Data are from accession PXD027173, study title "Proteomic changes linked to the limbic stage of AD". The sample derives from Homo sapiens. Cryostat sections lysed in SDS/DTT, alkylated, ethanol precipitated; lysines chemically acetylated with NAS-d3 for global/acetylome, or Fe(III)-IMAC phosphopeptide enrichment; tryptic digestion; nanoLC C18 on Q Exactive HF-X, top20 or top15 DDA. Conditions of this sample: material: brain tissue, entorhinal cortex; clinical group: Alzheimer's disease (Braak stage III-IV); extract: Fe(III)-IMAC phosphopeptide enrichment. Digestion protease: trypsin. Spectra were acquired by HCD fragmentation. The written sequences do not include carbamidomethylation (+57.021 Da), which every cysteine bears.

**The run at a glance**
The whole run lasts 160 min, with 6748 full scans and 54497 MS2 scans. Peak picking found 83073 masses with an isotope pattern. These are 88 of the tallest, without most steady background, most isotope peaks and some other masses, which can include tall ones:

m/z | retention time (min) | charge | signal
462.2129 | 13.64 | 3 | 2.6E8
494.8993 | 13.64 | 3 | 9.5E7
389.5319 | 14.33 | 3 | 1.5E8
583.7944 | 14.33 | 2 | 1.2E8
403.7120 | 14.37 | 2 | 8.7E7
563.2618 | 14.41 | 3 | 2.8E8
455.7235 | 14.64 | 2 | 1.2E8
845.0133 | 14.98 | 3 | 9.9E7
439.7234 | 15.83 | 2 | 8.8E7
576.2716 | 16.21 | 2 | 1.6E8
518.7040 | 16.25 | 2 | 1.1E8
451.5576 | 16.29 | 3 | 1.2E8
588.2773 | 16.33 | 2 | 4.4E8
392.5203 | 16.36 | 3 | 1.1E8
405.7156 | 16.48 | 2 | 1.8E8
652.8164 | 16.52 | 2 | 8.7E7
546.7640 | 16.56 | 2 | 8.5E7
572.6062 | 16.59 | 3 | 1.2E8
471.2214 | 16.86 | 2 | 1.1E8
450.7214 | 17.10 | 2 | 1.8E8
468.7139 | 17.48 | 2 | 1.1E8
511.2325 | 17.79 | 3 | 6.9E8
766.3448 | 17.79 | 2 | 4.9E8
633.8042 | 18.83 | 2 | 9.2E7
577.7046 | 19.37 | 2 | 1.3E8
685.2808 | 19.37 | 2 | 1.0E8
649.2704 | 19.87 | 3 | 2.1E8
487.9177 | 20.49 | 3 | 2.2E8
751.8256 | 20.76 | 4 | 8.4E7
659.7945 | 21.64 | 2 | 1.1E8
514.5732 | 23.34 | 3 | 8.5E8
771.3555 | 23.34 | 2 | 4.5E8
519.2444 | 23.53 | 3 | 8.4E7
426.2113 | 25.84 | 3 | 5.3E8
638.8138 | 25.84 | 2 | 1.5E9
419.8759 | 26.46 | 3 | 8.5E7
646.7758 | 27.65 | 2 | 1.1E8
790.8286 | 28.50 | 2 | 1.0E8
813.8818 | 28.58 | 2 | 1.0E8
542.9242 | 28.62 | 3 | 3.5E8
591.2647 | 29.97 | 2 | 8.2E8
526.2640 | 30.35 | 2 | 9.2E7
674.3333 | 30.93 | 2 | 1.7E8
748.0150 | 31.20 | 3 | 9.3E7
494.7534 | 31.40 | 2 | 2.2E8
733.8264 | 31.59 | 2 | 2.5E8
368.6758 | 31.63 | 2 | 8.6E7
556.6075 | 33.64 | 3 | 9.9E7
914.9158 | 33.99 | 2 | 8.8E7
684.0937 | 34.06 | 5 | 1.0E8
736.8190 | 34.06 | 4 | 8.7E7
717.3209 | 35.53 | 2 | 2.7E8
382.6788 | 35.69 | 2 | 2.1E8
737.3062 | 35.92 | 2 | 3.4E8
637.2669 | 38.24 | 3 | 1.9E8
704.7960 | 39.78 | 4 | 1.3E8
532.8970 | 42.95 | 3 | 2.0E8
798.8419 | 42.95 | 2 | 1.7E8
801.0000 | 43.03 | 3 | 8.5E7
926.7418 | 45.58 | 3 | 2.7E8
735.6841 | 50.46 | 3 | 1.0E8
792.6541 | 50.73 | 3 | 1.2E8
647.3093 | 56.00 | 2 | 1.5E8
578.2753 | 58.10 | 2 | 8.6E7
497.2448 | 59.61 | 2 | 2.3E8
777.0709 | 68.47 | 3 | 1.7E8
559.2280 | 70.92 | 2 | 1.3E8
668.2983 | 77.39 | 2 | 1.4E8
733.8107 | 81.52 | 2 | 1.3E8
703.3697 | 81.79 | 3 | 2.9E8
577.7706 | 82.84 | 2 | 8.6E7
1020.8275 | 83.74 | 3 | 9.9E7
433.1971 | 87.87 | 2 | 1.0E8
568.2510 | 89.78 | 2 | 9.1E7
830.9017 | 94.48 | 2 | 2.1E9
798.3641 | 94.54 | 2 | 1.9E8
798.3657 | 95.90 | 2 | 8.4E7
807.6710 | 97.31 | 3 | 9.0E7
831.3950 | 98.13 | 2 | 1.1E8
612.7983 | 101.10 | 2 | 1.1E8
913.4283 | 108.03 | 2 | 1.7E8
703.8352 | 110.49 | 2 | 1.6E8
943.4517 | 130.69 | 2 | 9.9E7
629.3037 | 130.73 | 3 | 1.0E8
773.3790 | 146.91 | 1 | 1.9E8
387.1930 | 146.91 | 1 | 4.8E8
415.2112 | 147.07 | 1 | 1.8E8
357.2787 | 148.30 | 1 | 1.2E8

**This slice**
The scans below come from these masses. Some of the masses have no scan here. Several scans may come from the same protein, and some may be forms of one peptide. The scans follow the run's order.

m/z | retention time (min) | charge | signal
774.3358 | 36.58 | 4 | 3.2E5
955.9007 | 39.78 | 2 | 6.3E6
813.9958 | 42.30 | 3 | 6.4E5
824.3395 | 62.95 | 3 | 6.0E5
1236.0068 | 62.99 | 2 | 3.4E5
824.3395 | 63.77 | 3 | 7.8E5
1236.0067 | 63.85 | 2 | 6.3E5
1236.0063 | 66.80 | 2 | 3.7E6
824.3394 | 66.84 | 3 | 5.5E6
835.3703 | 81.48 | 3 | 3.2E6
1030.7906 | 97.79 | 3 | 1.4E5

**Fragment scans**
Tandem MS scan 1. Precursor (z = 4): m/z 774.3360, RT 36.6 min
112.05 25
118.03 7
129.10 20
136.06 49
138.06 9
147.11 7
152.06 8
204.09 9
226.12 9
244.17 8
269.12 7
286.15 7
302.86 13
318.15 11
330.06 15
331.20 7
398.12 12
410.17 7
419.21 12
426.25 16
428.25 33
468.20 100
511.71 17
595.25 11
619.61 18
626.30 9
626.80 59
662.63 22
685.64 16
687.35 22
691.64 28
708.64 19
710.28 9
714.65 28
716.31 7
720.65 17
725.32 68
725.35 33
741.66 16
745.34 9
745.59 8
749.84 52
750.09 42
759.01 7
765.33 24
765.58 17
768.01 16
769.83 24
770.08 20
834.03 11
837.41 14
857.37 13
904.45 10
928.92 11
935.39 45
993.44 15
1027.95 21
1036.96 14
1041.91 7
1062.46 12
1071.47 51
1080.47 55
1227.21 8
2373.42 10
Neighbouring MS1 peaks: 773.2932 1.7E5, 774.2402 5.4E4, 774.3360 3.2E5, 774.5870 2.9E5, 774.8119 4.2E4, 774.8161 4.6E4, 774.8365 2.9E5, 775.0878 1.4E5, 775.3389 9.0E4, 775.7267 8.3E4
Peptide candidates:
* ERPGSKEEVDEDRDVDESSPQDS(ph)PPSK (prob. 90%)
Source protein: Microtubule-associated protein tau (MAPT, P10636)
Labelled peaks:
112.05 25 ?
118.03 7 ?
129.10 20 y1-18
136.06 49 ?
138.06 9 ?
147.11 7 y1
152.06 8 ?
204.09 9 ?
226.12 9 internal-PQ
244.17 8 ?
269.12 7 b2-17
286.15 7 b2
302.86 13 ?
318.15 11 ?
330.06 15 ?
331.20 7 y3
398.12 12 ?
410.17 7 ?
419.21 12 y8-98^2+
426.25 16 ?
428.25 33 y4
468.20 100 y8^2+
511.71 17 y9^2+
595.25 11 y5
619.61 18 b16^3+
626.30 9 ?
626.80 59 ?
662.63 22 b17^3+
685.64 16 ?
687.35 22 ?
691.64 28 b18^3+
708.64 19 ?
710.28 9 y6
714.65 28 ?
716.31 7 ?
720.65 17 b19^3+
725.32 68 ?
725.35 33 ?
741.66 16 ?
745.34 9 ?
745.59 8 ?
749.84 52 prec-98^4+
750.09 42 prec-98^4+ 13C
759.01 7 ?
765.33 24 ?
765.58 17 ?
768.01 16 ?
769.83 24 prec-18^4+
770.08 20 prec-17^4+
834.03 11 b22^3+
837.41 14 y8-98
857.37 13 ?
904.45 10 ?
928.92 11 b16^2+
935.39 45 y8
993.44 15 b17^2+
1027.95 21 b18-18^2+
1036.96 14 b18^2+
1041.91 7 y18^2+
1062.46 12 ?
1071.47 51 b19-18^2+
1080.47 55 b19^2+
1227.21 8 ?
2373.42 10 ?

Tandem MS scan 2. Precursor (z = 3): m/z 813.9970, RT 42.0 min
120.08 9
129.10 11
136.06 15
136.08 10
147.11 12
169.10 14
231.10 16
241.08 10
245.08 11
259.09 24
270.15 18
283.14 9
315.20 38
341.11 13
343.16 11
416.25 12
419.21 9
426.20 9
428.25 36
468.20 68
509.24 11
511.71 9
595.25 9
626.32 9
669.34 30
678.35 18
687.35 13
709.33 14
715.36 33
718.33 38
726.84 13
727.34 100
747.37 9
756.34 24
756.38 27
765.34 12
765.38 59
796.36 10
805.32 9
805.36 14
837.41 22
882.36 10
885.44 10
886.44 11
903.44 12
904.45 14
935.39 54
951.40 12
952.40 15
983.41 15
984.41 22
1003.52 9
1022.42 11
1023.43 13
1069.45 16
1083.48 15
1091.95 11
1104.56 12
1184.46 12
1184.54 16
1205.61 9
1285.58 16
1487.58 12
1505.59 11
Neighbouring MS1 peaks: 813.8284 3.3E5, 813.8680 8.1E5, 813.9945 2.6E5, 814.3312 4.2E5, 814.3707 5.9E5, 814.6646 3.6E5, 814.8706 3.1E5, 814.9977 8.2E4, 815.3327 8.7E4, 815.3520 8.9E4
Relative to scan 1, this peptide measures about 654.35 Da lighter. Recurring here: scan 1's y1, y4, y5, y8, y8^2+ and y9^2+.
Peptide candidates:
* EEVDEDRDVDESSPQDS(ph)PPSK (prob. 90%)
Source protein: Microtubule-associated protein tau (MAPT, P10636)
Labelled peaks:
120.08 9 ?
129.10 11 y1-18
136.06 15 ?
136.08 10 ?
147.11 12 y1
169.10 14 ?
231.10 16 a2
241.08 10 b2-18
245.08 11 ?
259.09 24 b2
270.15 18 ?
283.14 9 ?
315.20 38 ?
341.11 13 ?
343.16 11 ?
416.25 12 ?
419.21 9 y8-98^2+
426.20 9 ?
428.25 36 y4
468.20 68 y8^2+
509.24 11 ?
511.71 9 y9^2+
595.25 9 y5
626.32 9 ?
669.34 30 ?
678.35 18 ?
687.35 13 ?
709.33 14 ?
715.36 33 ?
718.33 38 ?
726.84 13 ?
727.34 100 ?
747.37 9 ?
756.34 24 ?
756.38 27 ?
765.34 12 ?
765.38 59 ?
796.36 10 ?
805.32 9 ?
805.36 14 ?
837.41 22 y8-98
882.36 10 ?
885.44 10 ?
886.44 11 ?
903.44 12 ?
904.45 14 ?
935.39 54 y8
951.40 12 ?
952.40 15 ?
983.41 15 ?
984.41 22 ?
1003.52 9 ?
1022.42 11 y9
1023.43 13 y9 13C
1069.45 16 b9-18
1083.48 15 ?
1091.95 11 ?
1104.56 12 ?
1184.46 12 b10-18
1184.54 16 ?
1205.61 9 ?
1285.58 16 ?
1487.58 12 b13-18
1505.59 11 b13

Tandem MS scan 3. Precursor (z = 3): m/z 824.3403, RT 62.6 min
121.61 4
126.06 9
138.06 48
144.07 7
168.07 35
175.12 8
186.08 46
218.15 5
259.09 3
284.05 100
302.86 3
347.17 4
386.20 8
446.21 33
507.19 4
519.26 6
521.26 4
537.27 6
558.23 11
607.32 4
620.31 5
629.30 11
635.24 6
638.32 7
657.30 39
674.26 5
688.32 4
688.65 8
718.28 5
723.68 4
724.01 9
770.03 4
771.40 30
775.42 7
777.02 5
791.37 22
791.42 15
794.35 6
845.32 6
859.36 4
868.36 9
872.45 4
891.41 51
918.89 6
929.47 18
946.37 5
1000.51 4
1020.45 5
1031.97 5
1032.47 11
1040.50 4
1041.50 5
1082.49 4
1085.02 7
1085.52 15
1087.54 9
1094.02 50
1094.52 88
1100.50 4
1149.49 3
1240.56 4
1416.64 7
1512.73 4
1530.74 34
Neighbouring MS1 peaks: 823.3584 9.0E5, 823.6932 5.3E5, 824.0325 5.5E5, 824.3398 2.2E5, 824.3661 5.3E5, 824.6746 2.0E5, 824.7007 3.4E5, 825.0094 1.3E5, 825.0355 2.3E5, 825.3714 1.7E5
Peptide candidates:
* ES(ph)PLQTPTEDGSEEPGSETSDAK (prob. 90%)
Source protein: Microtubule-associated protein tau (MAPT, P10636)
Labelled peaks:
121.61 4 ?
126.06 9 ?
138.06 48 ?
144.07 7 ?
168.07 35 ?
175.12 8 ?
186.08 46 ?
218.15 5 y2
259.09 3 ?
284.05 100 ?
302.86 3 ?
347.17 4 ?
386.20 8 ?
446.21 33 y9^2+
507.19 4 b4
519.26 6 ?
521.26 4 y5
537.27 6 b5-98
558.23 11 ?
607.32 4 ?
620.31 5 ?
629.30 11 ?
635.24 6 b5
638.32 7 b6-98
657.30 39 ?
674.26 5 ?
688.32 4 ?
688.65 8 ?
718.28 5 b6-18
723.68 4 ?
724.01 9 ?
770.03 4 ?
771.40 30 ?
775.42 7 ?
777.02 5 ?
791.37 22 ?
791.42 15 ?
794.35 6 y8
845.32 6 ?
859.36 4 y17-18^2+
868.36 9 y17^2+
872.45 4 ?
891.41 51 y9
918.89 6 y18^2+
929.47 18 ?
946.37 5 ?
1000.51 4 ?
1020.45 5 y10
1031.97 5 ?
1032.47 11 ?
1040.50 4 ?
1041.50 5 ?
1082.49 4 ?
1085.02 7 ?
1085.52 15 ?
1087.54 9 ?
1094.02 50 ?
1094.52 88 ?
1100.50 4 ?
1149.49 3 y11
1240.56 4 ?
1416.64 7 ?
1512.73 4 ?
1530.74 34 ?

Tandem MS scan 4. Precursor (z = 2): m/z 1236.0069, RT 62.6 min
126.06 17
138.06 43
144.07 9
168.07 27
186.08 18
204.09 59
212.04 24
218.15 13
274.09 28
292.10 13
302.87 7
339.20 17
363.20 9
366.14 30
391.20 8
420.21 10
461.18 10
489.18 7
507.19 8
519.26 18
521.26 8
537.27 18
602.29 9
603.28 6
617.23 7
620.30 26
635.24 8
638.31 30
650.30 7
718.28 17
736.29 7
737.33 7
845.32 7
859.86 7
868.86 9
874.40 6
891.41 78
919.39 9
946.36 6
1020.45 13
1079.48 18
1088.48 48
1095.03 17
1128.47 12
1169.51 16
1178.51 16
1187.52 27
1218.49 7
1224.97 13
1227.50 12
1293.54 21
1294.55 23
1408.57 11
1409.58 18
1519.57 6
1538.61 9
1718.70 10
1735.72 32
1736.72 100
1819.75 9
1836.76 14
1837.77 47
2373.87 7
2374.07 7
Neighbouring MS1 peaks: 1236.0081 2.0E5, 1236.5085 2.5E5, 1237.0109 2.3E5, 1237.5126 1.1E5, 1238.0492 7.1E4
Same neutral mass as scan 3, in a different charge state and at about the same time. Recurring here: that scan's b4, b5, y2, y5, y9 and y10.
Peptide candidates:
* ES(ph)PLQTPTEDGSEEPGSETSDAK (prob. 99%)
Source protein: Microtubule-associated protein tau (MAPT, P10636)
Labelled peaks:
126.06 17 ?
138.06 43 ?
144.07 9 ?
168.07 27 ?
186.08 18 ?
204.09 59 ?
212.04 24 ?
218.15 13 y2
274.09 28 ?
292.10 13 ?
302.87 7 ?
339.20 17 internal-PLQ
363.20 9 ?
366.14 30 ?
391.20 8 ?
420.21 10 y4
461.18 10 ?
489.18 7 b4-18
507.19 8 b4
519.26 18 ?
521.26 8 y5
537.27 18 b5-98
602.29 9 ?
603.28 6 ?
617.23 7 b5-18
620.30 26 ?
635.24 8 b5
638.31 30 b6-98
650.30 7 y6
718.28 17 b6-18
736.29 7 b6
737.33 7 y7
845.32 7 ?
859.86 7 ?
868.86 9 ?
874.40 6 ?
891.41 78 y9
919.39 9 ?
946.36 6 ?
1020.45 13 y10
1079.48 18 ?
1088.48 48 ?
1095.03 17 ?
1128.47 12 ?
1169.51 16 ?
1178.51 16 ?
1187.52 27 ?
1218.49 7 ?
1224.97 13 ?
1227.50 12 prec-17^2+
1293.54 21 y13
1294.55 23 y13 13C
1408.57 11 y14
1409.58 18 y14 13C
1519.57 6 ?
1538.61 9 ?
1718.70 10 y17-17
1735.72 32 y17
1736.72 100 ?
1819.75 9 y18-17
1836.76 14 y18
1837.77 47 ?
2373.87 7 ?
2374.07 7 ?

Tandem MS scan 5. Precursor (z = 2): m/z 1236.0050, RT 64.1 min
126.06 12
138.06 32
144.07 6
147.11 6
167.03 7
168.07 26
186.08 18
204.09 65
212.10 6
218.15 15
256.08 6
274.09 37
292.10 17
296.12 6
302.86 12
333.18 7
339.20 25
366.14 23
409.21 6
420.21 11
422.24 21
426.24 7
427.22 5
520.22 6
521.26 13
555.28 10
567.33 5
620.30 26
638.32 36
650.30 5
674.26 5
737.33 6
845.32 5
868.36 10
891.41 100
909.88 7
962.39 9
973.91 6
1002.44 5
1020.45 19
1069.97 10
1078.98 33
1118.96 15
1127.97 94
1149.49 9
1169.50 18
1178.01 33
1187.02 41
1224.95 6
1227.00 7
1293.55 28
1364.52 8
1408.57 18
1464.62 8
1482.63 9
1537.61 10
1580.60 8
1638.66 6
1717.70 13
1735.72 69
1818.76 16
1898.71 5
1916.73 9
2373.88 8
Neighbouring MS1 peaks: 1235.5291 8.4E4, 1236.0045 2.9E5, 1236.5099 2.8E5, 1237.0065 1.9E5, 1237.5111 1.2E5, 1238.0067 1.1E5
The same neutral mass as scan 3, in a different charge state. A modification may sit on another residue here, which would move the fragments between the two sites. The peaks in common include that scan's y2, y5, y9, y10, y11 and y17^2+.
Peptide candidates:
* ESPLQT(ph)PTEDGSEEPGSETSDAK (prob. 99%)
Source protein: Microtubule-associated protein tau (MAPT, P10636)
Labelled peaks:
126.06 12 ?
138.06 32 ?
144.07 6 ?
147.11 6 y1
167.03 7 ?
168.07 26 ?
186.08 18 ?
204.09 65 ?
212.10 6 ?
218.15 15 y2
256.08 6 ?
274.09 37 ?
292.10 17 ?
296.12 6 b3-18
302.86 12 ?
333.18 7 y3
339.20 25 internal-PLQ
366.14 23 ?
409.21 6 b4-18
420.21 11 y4
422.24 21 ?
426.24 7 internal-SPLQ
427.22 5 b4
520.22 6 internal-PLQT(ph)
521.26 13 y5
555.28 10 b5
567.33 5 ?
620.30 26 ?
638.32 36 b6-98
650.30 5 y6
674.26 5 ?
737.33 6 y7
845.32 5 ?
868.36 10 y17^2+
891.41 100 y9
909.88 7 y18-98^2+
962.39 9 ?
973.91 6 y19-98^2+
1002.44 5 y10-18
1020.45 19 y10
1069.97 10 ?
1078.98 33 y21-98^2+
1118.96 15 y21-18^2+
1127.97 94 y21^2+
1149.49 9 y11
1169.50 18 ?
1178.01 33 ?
1187.02 41 prec-98^2+
1224.95 6 ?
1227.00 7 prec-18^2+
1293.55 28 y13
1364.52 8 ?
1408.57 18 y14
1464.62 8 ?
1482.63 9 b14-98
1537.61 10 y15
1580.60 8 b14
1638.66 6 y16
1717.70 13 y17-18
1735.72 69 y17
1818.76 16 y18-98
1898.71 5 y18-18
1916.73 9 y18
2373.88 8 ?

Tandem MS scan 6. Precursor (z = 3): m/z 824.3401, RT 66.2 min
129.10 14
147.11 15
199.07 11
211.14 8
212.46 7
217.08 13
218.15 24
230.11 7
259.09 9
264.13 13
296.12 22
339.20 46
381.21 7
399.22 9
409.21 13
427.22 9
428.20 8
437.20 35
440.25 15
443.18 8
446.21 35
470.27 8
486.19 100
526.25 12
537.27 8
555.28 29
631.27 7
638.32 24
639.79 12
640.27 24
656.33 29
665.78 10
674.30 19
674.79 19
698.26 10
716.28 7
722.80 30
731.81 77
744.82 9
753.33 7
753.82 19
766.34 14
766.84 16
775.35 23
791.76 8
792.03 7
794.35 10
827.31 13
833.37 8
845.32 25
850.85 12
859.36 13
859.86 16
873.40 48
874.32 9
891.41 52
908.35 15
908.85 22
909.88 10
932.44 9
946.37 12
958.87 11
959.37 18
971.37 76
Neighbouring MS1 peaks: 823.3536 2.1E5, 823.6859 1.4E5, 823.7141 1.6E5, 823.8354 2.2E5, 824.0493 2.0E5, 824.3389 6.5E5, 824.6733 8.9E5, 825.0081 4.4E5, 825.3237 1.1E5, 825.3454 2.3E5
Peptide candidates:
* ESPLQTPTEDGSEEPGSETS(ph)DAK (prob. 40%)
* ESPLQTPTEDGSEEPGSET(ph)SDAK (prob. 30%)
* ESPLQTPTEDGSEEPGS(ph)ETSDAK (prob. 25%)
Too few site-determining ions to place the modification firmly.
Source protein: Microtubule-associated protein tau (MAPT, P10636)
Labelled peaks (best match):
129.10 14 y1-18
147.11 15 y1
199.07 11 b2-18
211.14 8 internal-PL
212.46 7 ?
217.08 13 b2
218.15 24 y2
230.11 7 internal-QT
259.09 9 internal-EE
264.13 13 ?
296.12 22 b3-18
339.20 46 internal-PLQ
381.21 7 ?
399.22 9 a4
409.21 13 b4-18
427.22 9 b4
428.20 8 ?
437.20 35 y9-98^2+
440.25 15 internal-PLQT
443.18 8 internal-PTED
446.21 35 ?
470.27 8 ?
486.19 100 y9^2+
526.25 12 ?
537.27 8 b5-18
555.28 29 b5
631.27 7 ?
638.32 24 b6-18
639.79 12 ?
640.27 24 ?
656.33 29 b6
665.78 10 ?
674.30 19 ?
674.79 19 ?
698.26 10 ?
716.28 7 ?
722.80 30 ?
731.81 77 ?
744.82 9 ?
753.33 7 ?
753.82 19 ?
766.34 14 ?
766.84 16 ?
775.35 23 ?
791.76 8 ?
792.03 7 ?
794.35 10 ?
827.31 13 ?
833.37 8 ?
845.32 25 ?
850.85 12 ?
859.36 13 y17-98^2+
859.86 16 y17-98^2+ 13C
873.40 48 y9-98
874.32 9 y8
891.41 52 ?
908.35 15 y17^2+
908.85 22 y17^2+ 13C
909.88 10 y18-98^2+
932.44 9 ?
946.37 12 ?
958.87 11 y18^2+
959.37 18 y18^2+ 13C
971.37 76 y9

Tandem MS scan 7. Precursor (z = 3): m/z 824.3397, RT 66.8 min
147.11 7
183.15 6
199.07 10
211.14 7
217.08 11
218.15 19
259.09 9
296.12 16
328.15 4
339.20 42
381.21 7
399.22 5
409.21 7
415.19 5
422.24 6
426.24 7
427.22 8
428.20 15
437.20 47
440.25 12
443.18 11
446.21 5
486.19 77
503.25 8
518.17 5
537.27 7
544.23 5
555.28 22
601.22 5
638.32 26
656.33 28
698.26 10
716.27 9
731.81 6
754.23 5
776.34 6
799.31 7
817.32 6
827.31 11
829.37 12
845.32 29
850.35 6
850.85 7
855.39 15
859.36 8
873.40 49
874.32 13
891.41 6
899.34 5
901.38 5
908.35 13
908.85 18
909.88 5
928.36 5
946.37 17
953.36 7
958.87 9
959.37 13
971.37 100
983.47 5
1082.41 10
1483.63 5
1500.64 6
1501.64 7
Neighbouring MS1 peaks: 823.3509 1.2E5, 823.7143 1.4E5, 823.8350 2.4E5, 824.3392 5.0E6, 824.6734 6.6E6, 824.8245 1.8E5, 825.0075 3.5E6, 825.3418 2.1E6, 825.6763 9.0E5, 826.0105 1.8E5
Peptide candidates:
* ESPLQTPTEDGSEEPGSET(ph)SDAK (prob. 45%)
* ESPLQTPTEDGSEEPGSETS(ph)DAK (prob. 40%)
Too few site-determining ions to place the modification firmly.
Source protein: Microtubule-associated protein tau (MAPT, P10636)
Labelled peaks (best match):
147.11 7 y1
183.15 6 internal-PL-28
199.07 10 b2-18
211.14 7 internal-PL
217.08 11 b2
218.15 19 y2
259.09 9 internal-EE
296.12 16 b3-18
328.15 4 internal-PTE
339.20 42 internal-PLQ
381.21 7 ?
399.22 5 a4
409.21 7 b4-18
415.19 5 ?
422.24 6 ?
426.24 7 internal-SPLQ
427.22 8 b4
428.20 15 ?
437.20 47 y9-98^2+
440.25 12 internal-PLQT
443.18 11 internal-PTED
446.21 5 ?
486.19 77 y9^2+
503.25 8 y5-98
518.17 5 ?
537.27 7 b5-18
544.23 5 ?
555.28 22 b5
601.22 5 y5
638.32 26 b6-18
656.33 28 b6
698.26 10 ?
716.27 9 ?
731.81 6 ?
754.23 5 ?
776.34 6 y8-98
799.31 7 ?
817.32 6 ?
827.31 11 ?
829.37 12 ?
845.32 29 ?
850.35 6 ?
850.85 7 ?
855.39 15 ?
859.36 8 y17-98^2+
873.40 49 y9-98
874.32 13 y8
891.41 6 ?
899.34 5 y17-18^2+
901.38 5 ?
908.35 13 y17^2+
908.85 18 y17^2+ 13C
909.88 5 y18-98^2+
928.36 5 ?
946.37 17 ?
953.36 7 y9-18
958.87 9 y18^2+
959.37 13 y18^2+ 13C
971.37 100 y9
983.47 5 b9
1082.41 10 y10-18
1483.63 5 ?
1500.64 6 b14
1501.64 7 b14 13C

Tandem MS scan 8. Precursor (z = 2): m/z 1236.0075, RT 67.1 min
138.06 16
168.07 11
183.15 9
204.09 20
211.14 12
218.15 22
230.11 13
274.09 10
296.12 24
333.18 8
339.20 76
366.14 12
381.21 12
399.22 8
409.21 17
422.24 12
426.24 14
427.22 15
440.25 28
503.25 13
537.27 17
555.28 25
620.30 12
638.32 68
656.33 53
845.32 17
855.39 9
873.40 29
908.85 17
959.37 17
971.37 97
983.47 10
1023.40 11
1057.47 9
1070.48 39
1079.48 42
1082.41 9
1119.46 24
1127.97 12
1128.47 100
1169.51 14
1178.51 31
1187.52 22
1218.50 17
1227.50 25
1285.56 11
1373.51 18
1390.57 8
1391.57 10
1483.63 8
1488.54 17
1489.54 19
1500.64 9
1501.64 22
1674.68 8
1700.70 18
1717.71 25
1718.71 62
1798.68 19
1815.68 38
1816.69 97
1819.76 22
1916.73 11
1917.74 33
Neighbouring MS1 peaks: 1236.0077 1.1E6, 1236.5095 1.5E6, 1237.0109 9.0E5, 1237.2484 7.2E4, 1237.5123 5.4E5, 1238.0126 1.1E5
The same precursor as scan 5, but 3 min later. A modification may sit on another residue here, which would move the fragments between the two sites. Recurring here: that scan's b4, b5, y2, y3, y18 and y21^2+.
Peptide candidates:
* ESPLQTPTEDGSEEPGSETS(ph)DAK (prob. 70%)
* ESPLQTPTEDGSEEPGSET(ph)SDAK (prob. 25%)
Too few site-determining ions to place the modification firmly.
Source protein: Microtubule-associated protein tau (MAPT, P10636)
Labelled peaks (best match):
138.06 16 ?
168.07 11 ?
183.15 9 internal-PL-28
204.09 20 ?
211.14 12 internal-PL
218.15 22 y2
230.11 13 internal-QT
274.09 10 ?
296.12 24 b3-18
333.18 8 y3
339.20 76 internal-PLQ
366.14 12 ?
381.21 12 ?
399.22 8 a4
409.21 17 b4-18
422.24 12 ?
426.24 14 internal-SPLQ
427.22 15 b4
440.25 28 internal-PLQT
503.25 13 y5-98
537.27 17 b5-18
555.28 25 b5
620.30 12 ?
638.32 68 b6-18
656.33 53 b6
845.32 17 ?
855.39 9 ?
873.40 29 y9-98
908.85 17 ?
959.37 17 ?
971.37 97 y9
983.47 10 b9
1023.40 11 ?
1057.47 9 ?
1070.48 39 ?
1079.48 42 ?
1082.41 9 y10-18
1119.46 24 y21-17^2+
1127.97 12 y21^2+
1128.47 100 ?
1169.51 14 ?
1178.51 31 ?
1187.52 22 ?
1218.50 17 ?
1227.50 25 prec-17^2+
1285.56 11 ?
1373.51 18 y13
1390.57 8 y14-98
1391.57 10 y14-98 13C
1483.63 8 ?
1488.54 17 y14
1489.54 19 y14 13C
1500.64 9 b14
1501.64 22 ?
1674.68 8 ?
1700.70 18 ?
1717.71 25 y17-98
1718.71 62 ?
1798.68 19 ?
1815.68 38 y17
1816.69 97 ?
1819.76 22 ?
1916.73 11 y18
1917.74 33 ?

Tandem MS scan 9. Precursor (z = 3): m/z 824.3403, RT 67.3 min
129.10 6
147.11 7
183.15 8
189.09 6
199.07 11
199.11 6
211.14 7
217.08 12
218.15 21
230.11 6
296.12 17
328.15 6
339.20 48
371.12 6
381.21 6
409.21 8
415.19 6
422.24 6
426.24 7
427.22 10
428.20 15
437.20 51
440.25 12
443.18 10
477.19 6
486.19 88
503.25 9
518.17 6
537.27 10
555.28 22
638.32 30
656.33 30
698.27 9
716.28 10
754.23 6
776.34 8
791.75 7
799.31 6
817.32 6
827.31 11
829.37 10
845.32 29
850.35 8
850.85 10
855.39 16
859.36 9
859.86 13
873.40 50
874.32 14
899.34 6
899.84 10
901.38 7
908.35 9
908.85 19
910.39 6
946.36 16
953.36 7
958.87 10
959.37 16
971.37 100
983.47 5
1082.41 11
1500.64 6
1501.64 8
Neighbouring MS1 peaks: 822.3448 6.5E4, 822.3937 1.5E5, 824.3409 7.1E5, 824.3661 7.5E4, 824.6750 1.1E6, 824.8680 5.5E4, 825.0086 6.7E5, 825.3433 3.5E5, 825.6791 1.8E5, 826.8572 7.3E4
Peptide candidates:
* ESPLQTPTEDGSEEPGSETS(ph)DAK (prob. 45%)
* ESPLQTPTEDGSEEPGSET(ph)SDAK (prob. 40%)
Too few site-determining ions to place the modification firmly.
Source protein: Microtubule-associated protein tau (MAPT, P10636)
Labelled peaks (best match):
129.10 6 y1-18
147.11 7 y1
183.15 8 internal-PL-28
189.09 6 a2
199.07 11 b2-18
199.11 6 internal-TP
211.14 7 internal-PL
217.08 12 b2
218.15 21 y2
230.11 6 internal-QT
296.12 17 b3-18
328.15 6 internal-PTE
339.20 48 internal-PLQ
371.12 6 ?
381.21 6 ?
409.21 8 b4-18
415.19 6 ?
422.24 6 ?
426.24 7 internal-SPLQ
427.22 10 b4
428.20 15 ?
437.20 51 y9-98^2+
440.25 12 internal-PLQT
443.18 10 internal-PTED
477.19 6 y9-18^2+
486.19 88 y9^2+
503.25 9 y5-98
518.17 6 ?
537.27 10 b5-18
555.28 22 b5
638.32 30 b6-18
656.33 30 b6
698.27 9 ?
716.28 10 ?
754.23 6 ?
776.34 8 y8-98
791.75 7 ?
799.31 6 ?
817.32 6 ?
827.31 11 ?
829.37 10 ?
845.32 29 ?
850.35 8 ?
850.85 10 ?
855.39 16 ?
859.36 9 y17-98^2+
859.86 13 y17-98^2+ 13C
873.40 50 y9-98
874.32 14 y8
899.34 6 y17-18^2+
899.84 10 y17-18^2+ 13C
901.38 7 ?
908.35 9 y17^2+
908.85 19 y17^2+ 13C
910.39 6 ?
946.36 16 ?
953.36 7 y9-18
958.87 10 y18^2+
959.37 16 y18^2+ 13C
971.37 100 y9
983.47 5 b9
1082.41 11 y10-18
1500.64 6 b14
1501.64 8 b14 13C

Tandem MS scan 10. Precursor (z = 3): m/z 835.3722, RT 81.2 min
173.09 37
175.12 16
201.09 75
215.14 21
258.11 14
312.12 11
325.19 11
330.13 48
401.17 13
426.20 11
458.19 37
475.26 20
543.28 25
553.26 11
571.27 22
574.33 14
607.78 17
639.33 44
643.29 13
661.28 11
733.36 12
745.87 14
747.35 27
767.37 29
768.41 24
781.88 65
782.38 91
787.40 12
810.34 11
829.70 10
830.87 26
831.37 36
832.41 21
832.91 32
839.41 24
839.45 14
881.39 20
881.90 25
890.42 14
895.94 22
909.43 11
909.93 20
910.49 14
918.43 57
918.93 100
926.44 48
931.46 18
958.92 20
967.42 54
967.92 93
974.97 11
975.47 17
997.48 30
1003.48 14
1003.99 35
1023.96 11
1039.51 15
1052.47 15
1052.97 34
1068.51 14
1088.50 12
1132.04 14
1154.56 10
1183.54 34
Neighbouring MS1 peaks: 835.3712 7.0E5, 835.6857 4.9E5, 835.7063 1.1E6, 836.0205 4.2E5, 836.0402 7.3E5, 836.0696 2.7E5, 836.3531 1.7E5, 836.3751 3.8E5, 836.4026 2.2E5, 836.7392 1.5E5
Peptide candidates:
* AEEAGIGDTPS(ph)LEDEAAGHVTQAR (prob. 99%)
Source protein: a variant or close relative of Microtubule-associated protein tau (MAPT, P10636)
Labelled peaks:
173.09 37 a2
175.12 16 y1
201.09 75 b2
215.14 21 ?
258.11 14 internal-EAG
312.12 11 b3-18
325.19 11 ?
330.13 48 b3
401.17 13 b4
426.20 11 ?
458.19 37 b5
475.26 20 y4
543.28 25 a6
553.26 11 b6-18
571.27 22 b6
574.33 14 y5
607.78 17 ?
639.33 44 ?
643.29 13 ?
661.28 11 ?
733.36 12 y14-98^2+
745.87 14 ?
747.35 27 ?
767.37 29 ?
768.41 24 y7
781.88 65 y15-98^2+
782.38 91 y15-98^2+ 13C
787.40 12 ?
810.34 11 ?
829.70 10 prec-17^3+
830.87 26 y15^2+
831.37 36 y15^2+ 13C
832.41 21 y16-98^2+
832.91 32 y16-98^2+ 13C
839.41 24 ?
839.45 14 y8
881.39 20 y16^2+
881.90 25 y16^2+ 13C
890.42 14 ?
895.94 22 ?
909.43 11 ?
909.93 20 ?
910.49 14 y9
918.43 57 y18-98^2+
918.93 100 y18-98^2+ 13C
926.44 48 ?
931.46 18 ?
958.92 20 y18-17^2+
967.42 54 y18^2+
967.92 93 y18^2+ 13C
974.97 11 y19-98^2+
975.47 17 y19-98^2+ 13C
997.48 30 ?
1003.48 14 y20-98^2+
1003.99 35 ?
1023.96 11 y19^2+
1039.51 15 ?
1052.47 15 y20^2+
1052.97 34 y20^2+ 13C
1068.51 14 ?
1088.50 12 ?
1132.04 14 ?
1154.56 10 y11
1183.54 34 ?

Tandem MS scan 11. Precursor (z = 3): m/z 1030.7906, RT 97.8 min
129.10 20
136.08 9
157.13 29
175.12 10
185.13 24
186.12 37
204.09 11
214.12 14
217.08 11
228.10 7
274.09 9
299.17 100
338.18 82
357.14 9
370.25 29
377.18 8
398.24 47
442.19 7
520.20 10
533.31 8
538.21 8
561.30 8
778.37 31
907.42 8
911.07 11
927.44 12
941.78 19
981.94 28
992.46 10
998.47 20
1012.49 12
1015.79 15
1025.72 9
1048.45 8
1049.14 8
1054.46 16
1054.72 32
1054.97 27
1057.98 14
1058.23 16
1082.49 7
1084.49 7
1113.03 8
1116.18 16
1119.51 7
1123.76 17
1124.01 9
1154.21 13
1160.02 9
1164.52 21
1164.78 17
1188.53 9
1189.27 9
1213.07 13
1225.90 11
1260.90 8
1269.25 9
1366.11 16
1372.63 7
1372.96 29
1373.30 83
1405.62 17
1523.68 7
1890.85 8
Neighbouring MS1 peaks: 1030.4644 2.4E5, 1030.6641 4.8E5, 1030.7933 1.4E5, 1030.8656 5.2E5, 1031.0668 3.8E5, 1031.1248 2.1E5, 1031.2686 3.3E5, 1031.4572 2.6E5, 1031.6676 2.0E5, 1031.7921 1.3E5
Peptide candidates:
* S(ph)TPTAEAEEAGIGDTPSLEDEAAGHVTQAR (prob. 45%)
* ST(ph)PTAEAEEAGIGDTPSLEDEAAGHVTQAR (prob. 10%)
Too few site-determining ions to place the modification firmly.
Source protein: a variant or close relative of Microtubule-associated protein tau (MAPT, P10636), if the peptide is right
Labelled peaks (best match):
129.10 20 ?
136.08 9 ?
157.13 29 ?
175.12 10 y1
185.13 24 ?
186.12 37 ?
204.09 11 ?
214.12 14 ?
217.08 11 ?
228.10 7 ?
274.09 9 ?
299.17 100 ?
338.18 82 ?
357.14 9 ?
370.25 29 ?
377.18 8 ?
398.24 47 ?
442.19 7 ?
520.20 10 ?
533.31 8 ?
538.21 8 ?
561.30 8 ?
778.37 31 ?
907.42 8 ?
911.07 11 ?
927.44 12 y18^2+
941.78 19 ?
981.94 28 ?
992.46 10 ?
998.47 20 ?
1012.49 12 y20^2+
1015.79 15 ?
1025.72 9 ?
1048.45 8 ?
1049.14 8 ?
1054.46 16 ?
1054.72 32 ?
1054.97 27 ?
1057.98 14 ?
1058.23 16 ?
1082.49 7 ?
1084.49 7 ?
1113.03 8 ?
1116.18 16 ?
1119.51 7 ?
1123.76 17 ?
1124.01 9 ?
1154.21 13 ?
1160.02 9 ?
1164.52 21 ?
1164.78 17 ?
1188.53 9 ?
1189.27 9 ?
1213.07 13 ?
1225.90 11 ?
1260.90 8 ?
1269.25 9 ?
1366.11 16 ?
1372.63 7 ?
1372.96 29 ?
1373.30 83 ?
1405.62 17 ?
1523.68 7 ?
1890.85 8 ?

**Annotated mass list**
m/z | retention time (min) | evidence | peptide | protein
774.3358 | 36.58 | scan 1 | ERPGSKEEVDEDRDVDESSPQDS(ph)PPSK | MAPT
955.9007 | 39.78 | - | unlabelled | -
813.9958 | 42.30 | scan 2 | EEVDEDRDVDESSPQDS(ph)PPSK | MAPT
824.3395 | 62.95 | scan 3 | ES(ph)PLQTPTEDGSEEPGSETSDAK | MAPT
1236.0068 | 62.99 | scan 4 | ES(ph)PLQTPTEDGSEEPGSETSDAK | MAPT
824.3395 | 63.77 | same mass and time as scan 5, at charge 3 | ESPLQT(ph)PTEDGSEEPGSETSDAK | MAPT
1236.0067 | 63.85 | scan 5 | ESPLQT(ph)PTEDGSEEPGSETSDAK | MAPT
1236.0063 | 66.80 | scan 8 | ESPLQTPTEDGSEEPGSETS(ph)DAK (site uncertain) | MAPT
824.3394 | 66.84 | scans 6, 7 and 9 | ESPLQTPTEDGSEEPGSET(ph)SDAK (site uncertain) | MAPT
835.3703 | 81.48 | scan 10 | AEEAGIGDTPS(ph)LEDEAAGHVTQAR | a variant or close relative of MAPT
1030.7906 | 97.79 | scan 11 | S(ph)TPTAEAEEAGIGDTPSLEDEAAGHVTQAR (only a guess) | a variant or close relative of MAPT, if the peptide is right

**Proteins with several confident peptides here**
- Scans 1, 2, 3, 4, 5, 6, 7, 8, 9 and 10: 4 peptides of Microtubule-associated protein tau (MAPT, P10636) or of its close relatives. Scan 11 may belong here too.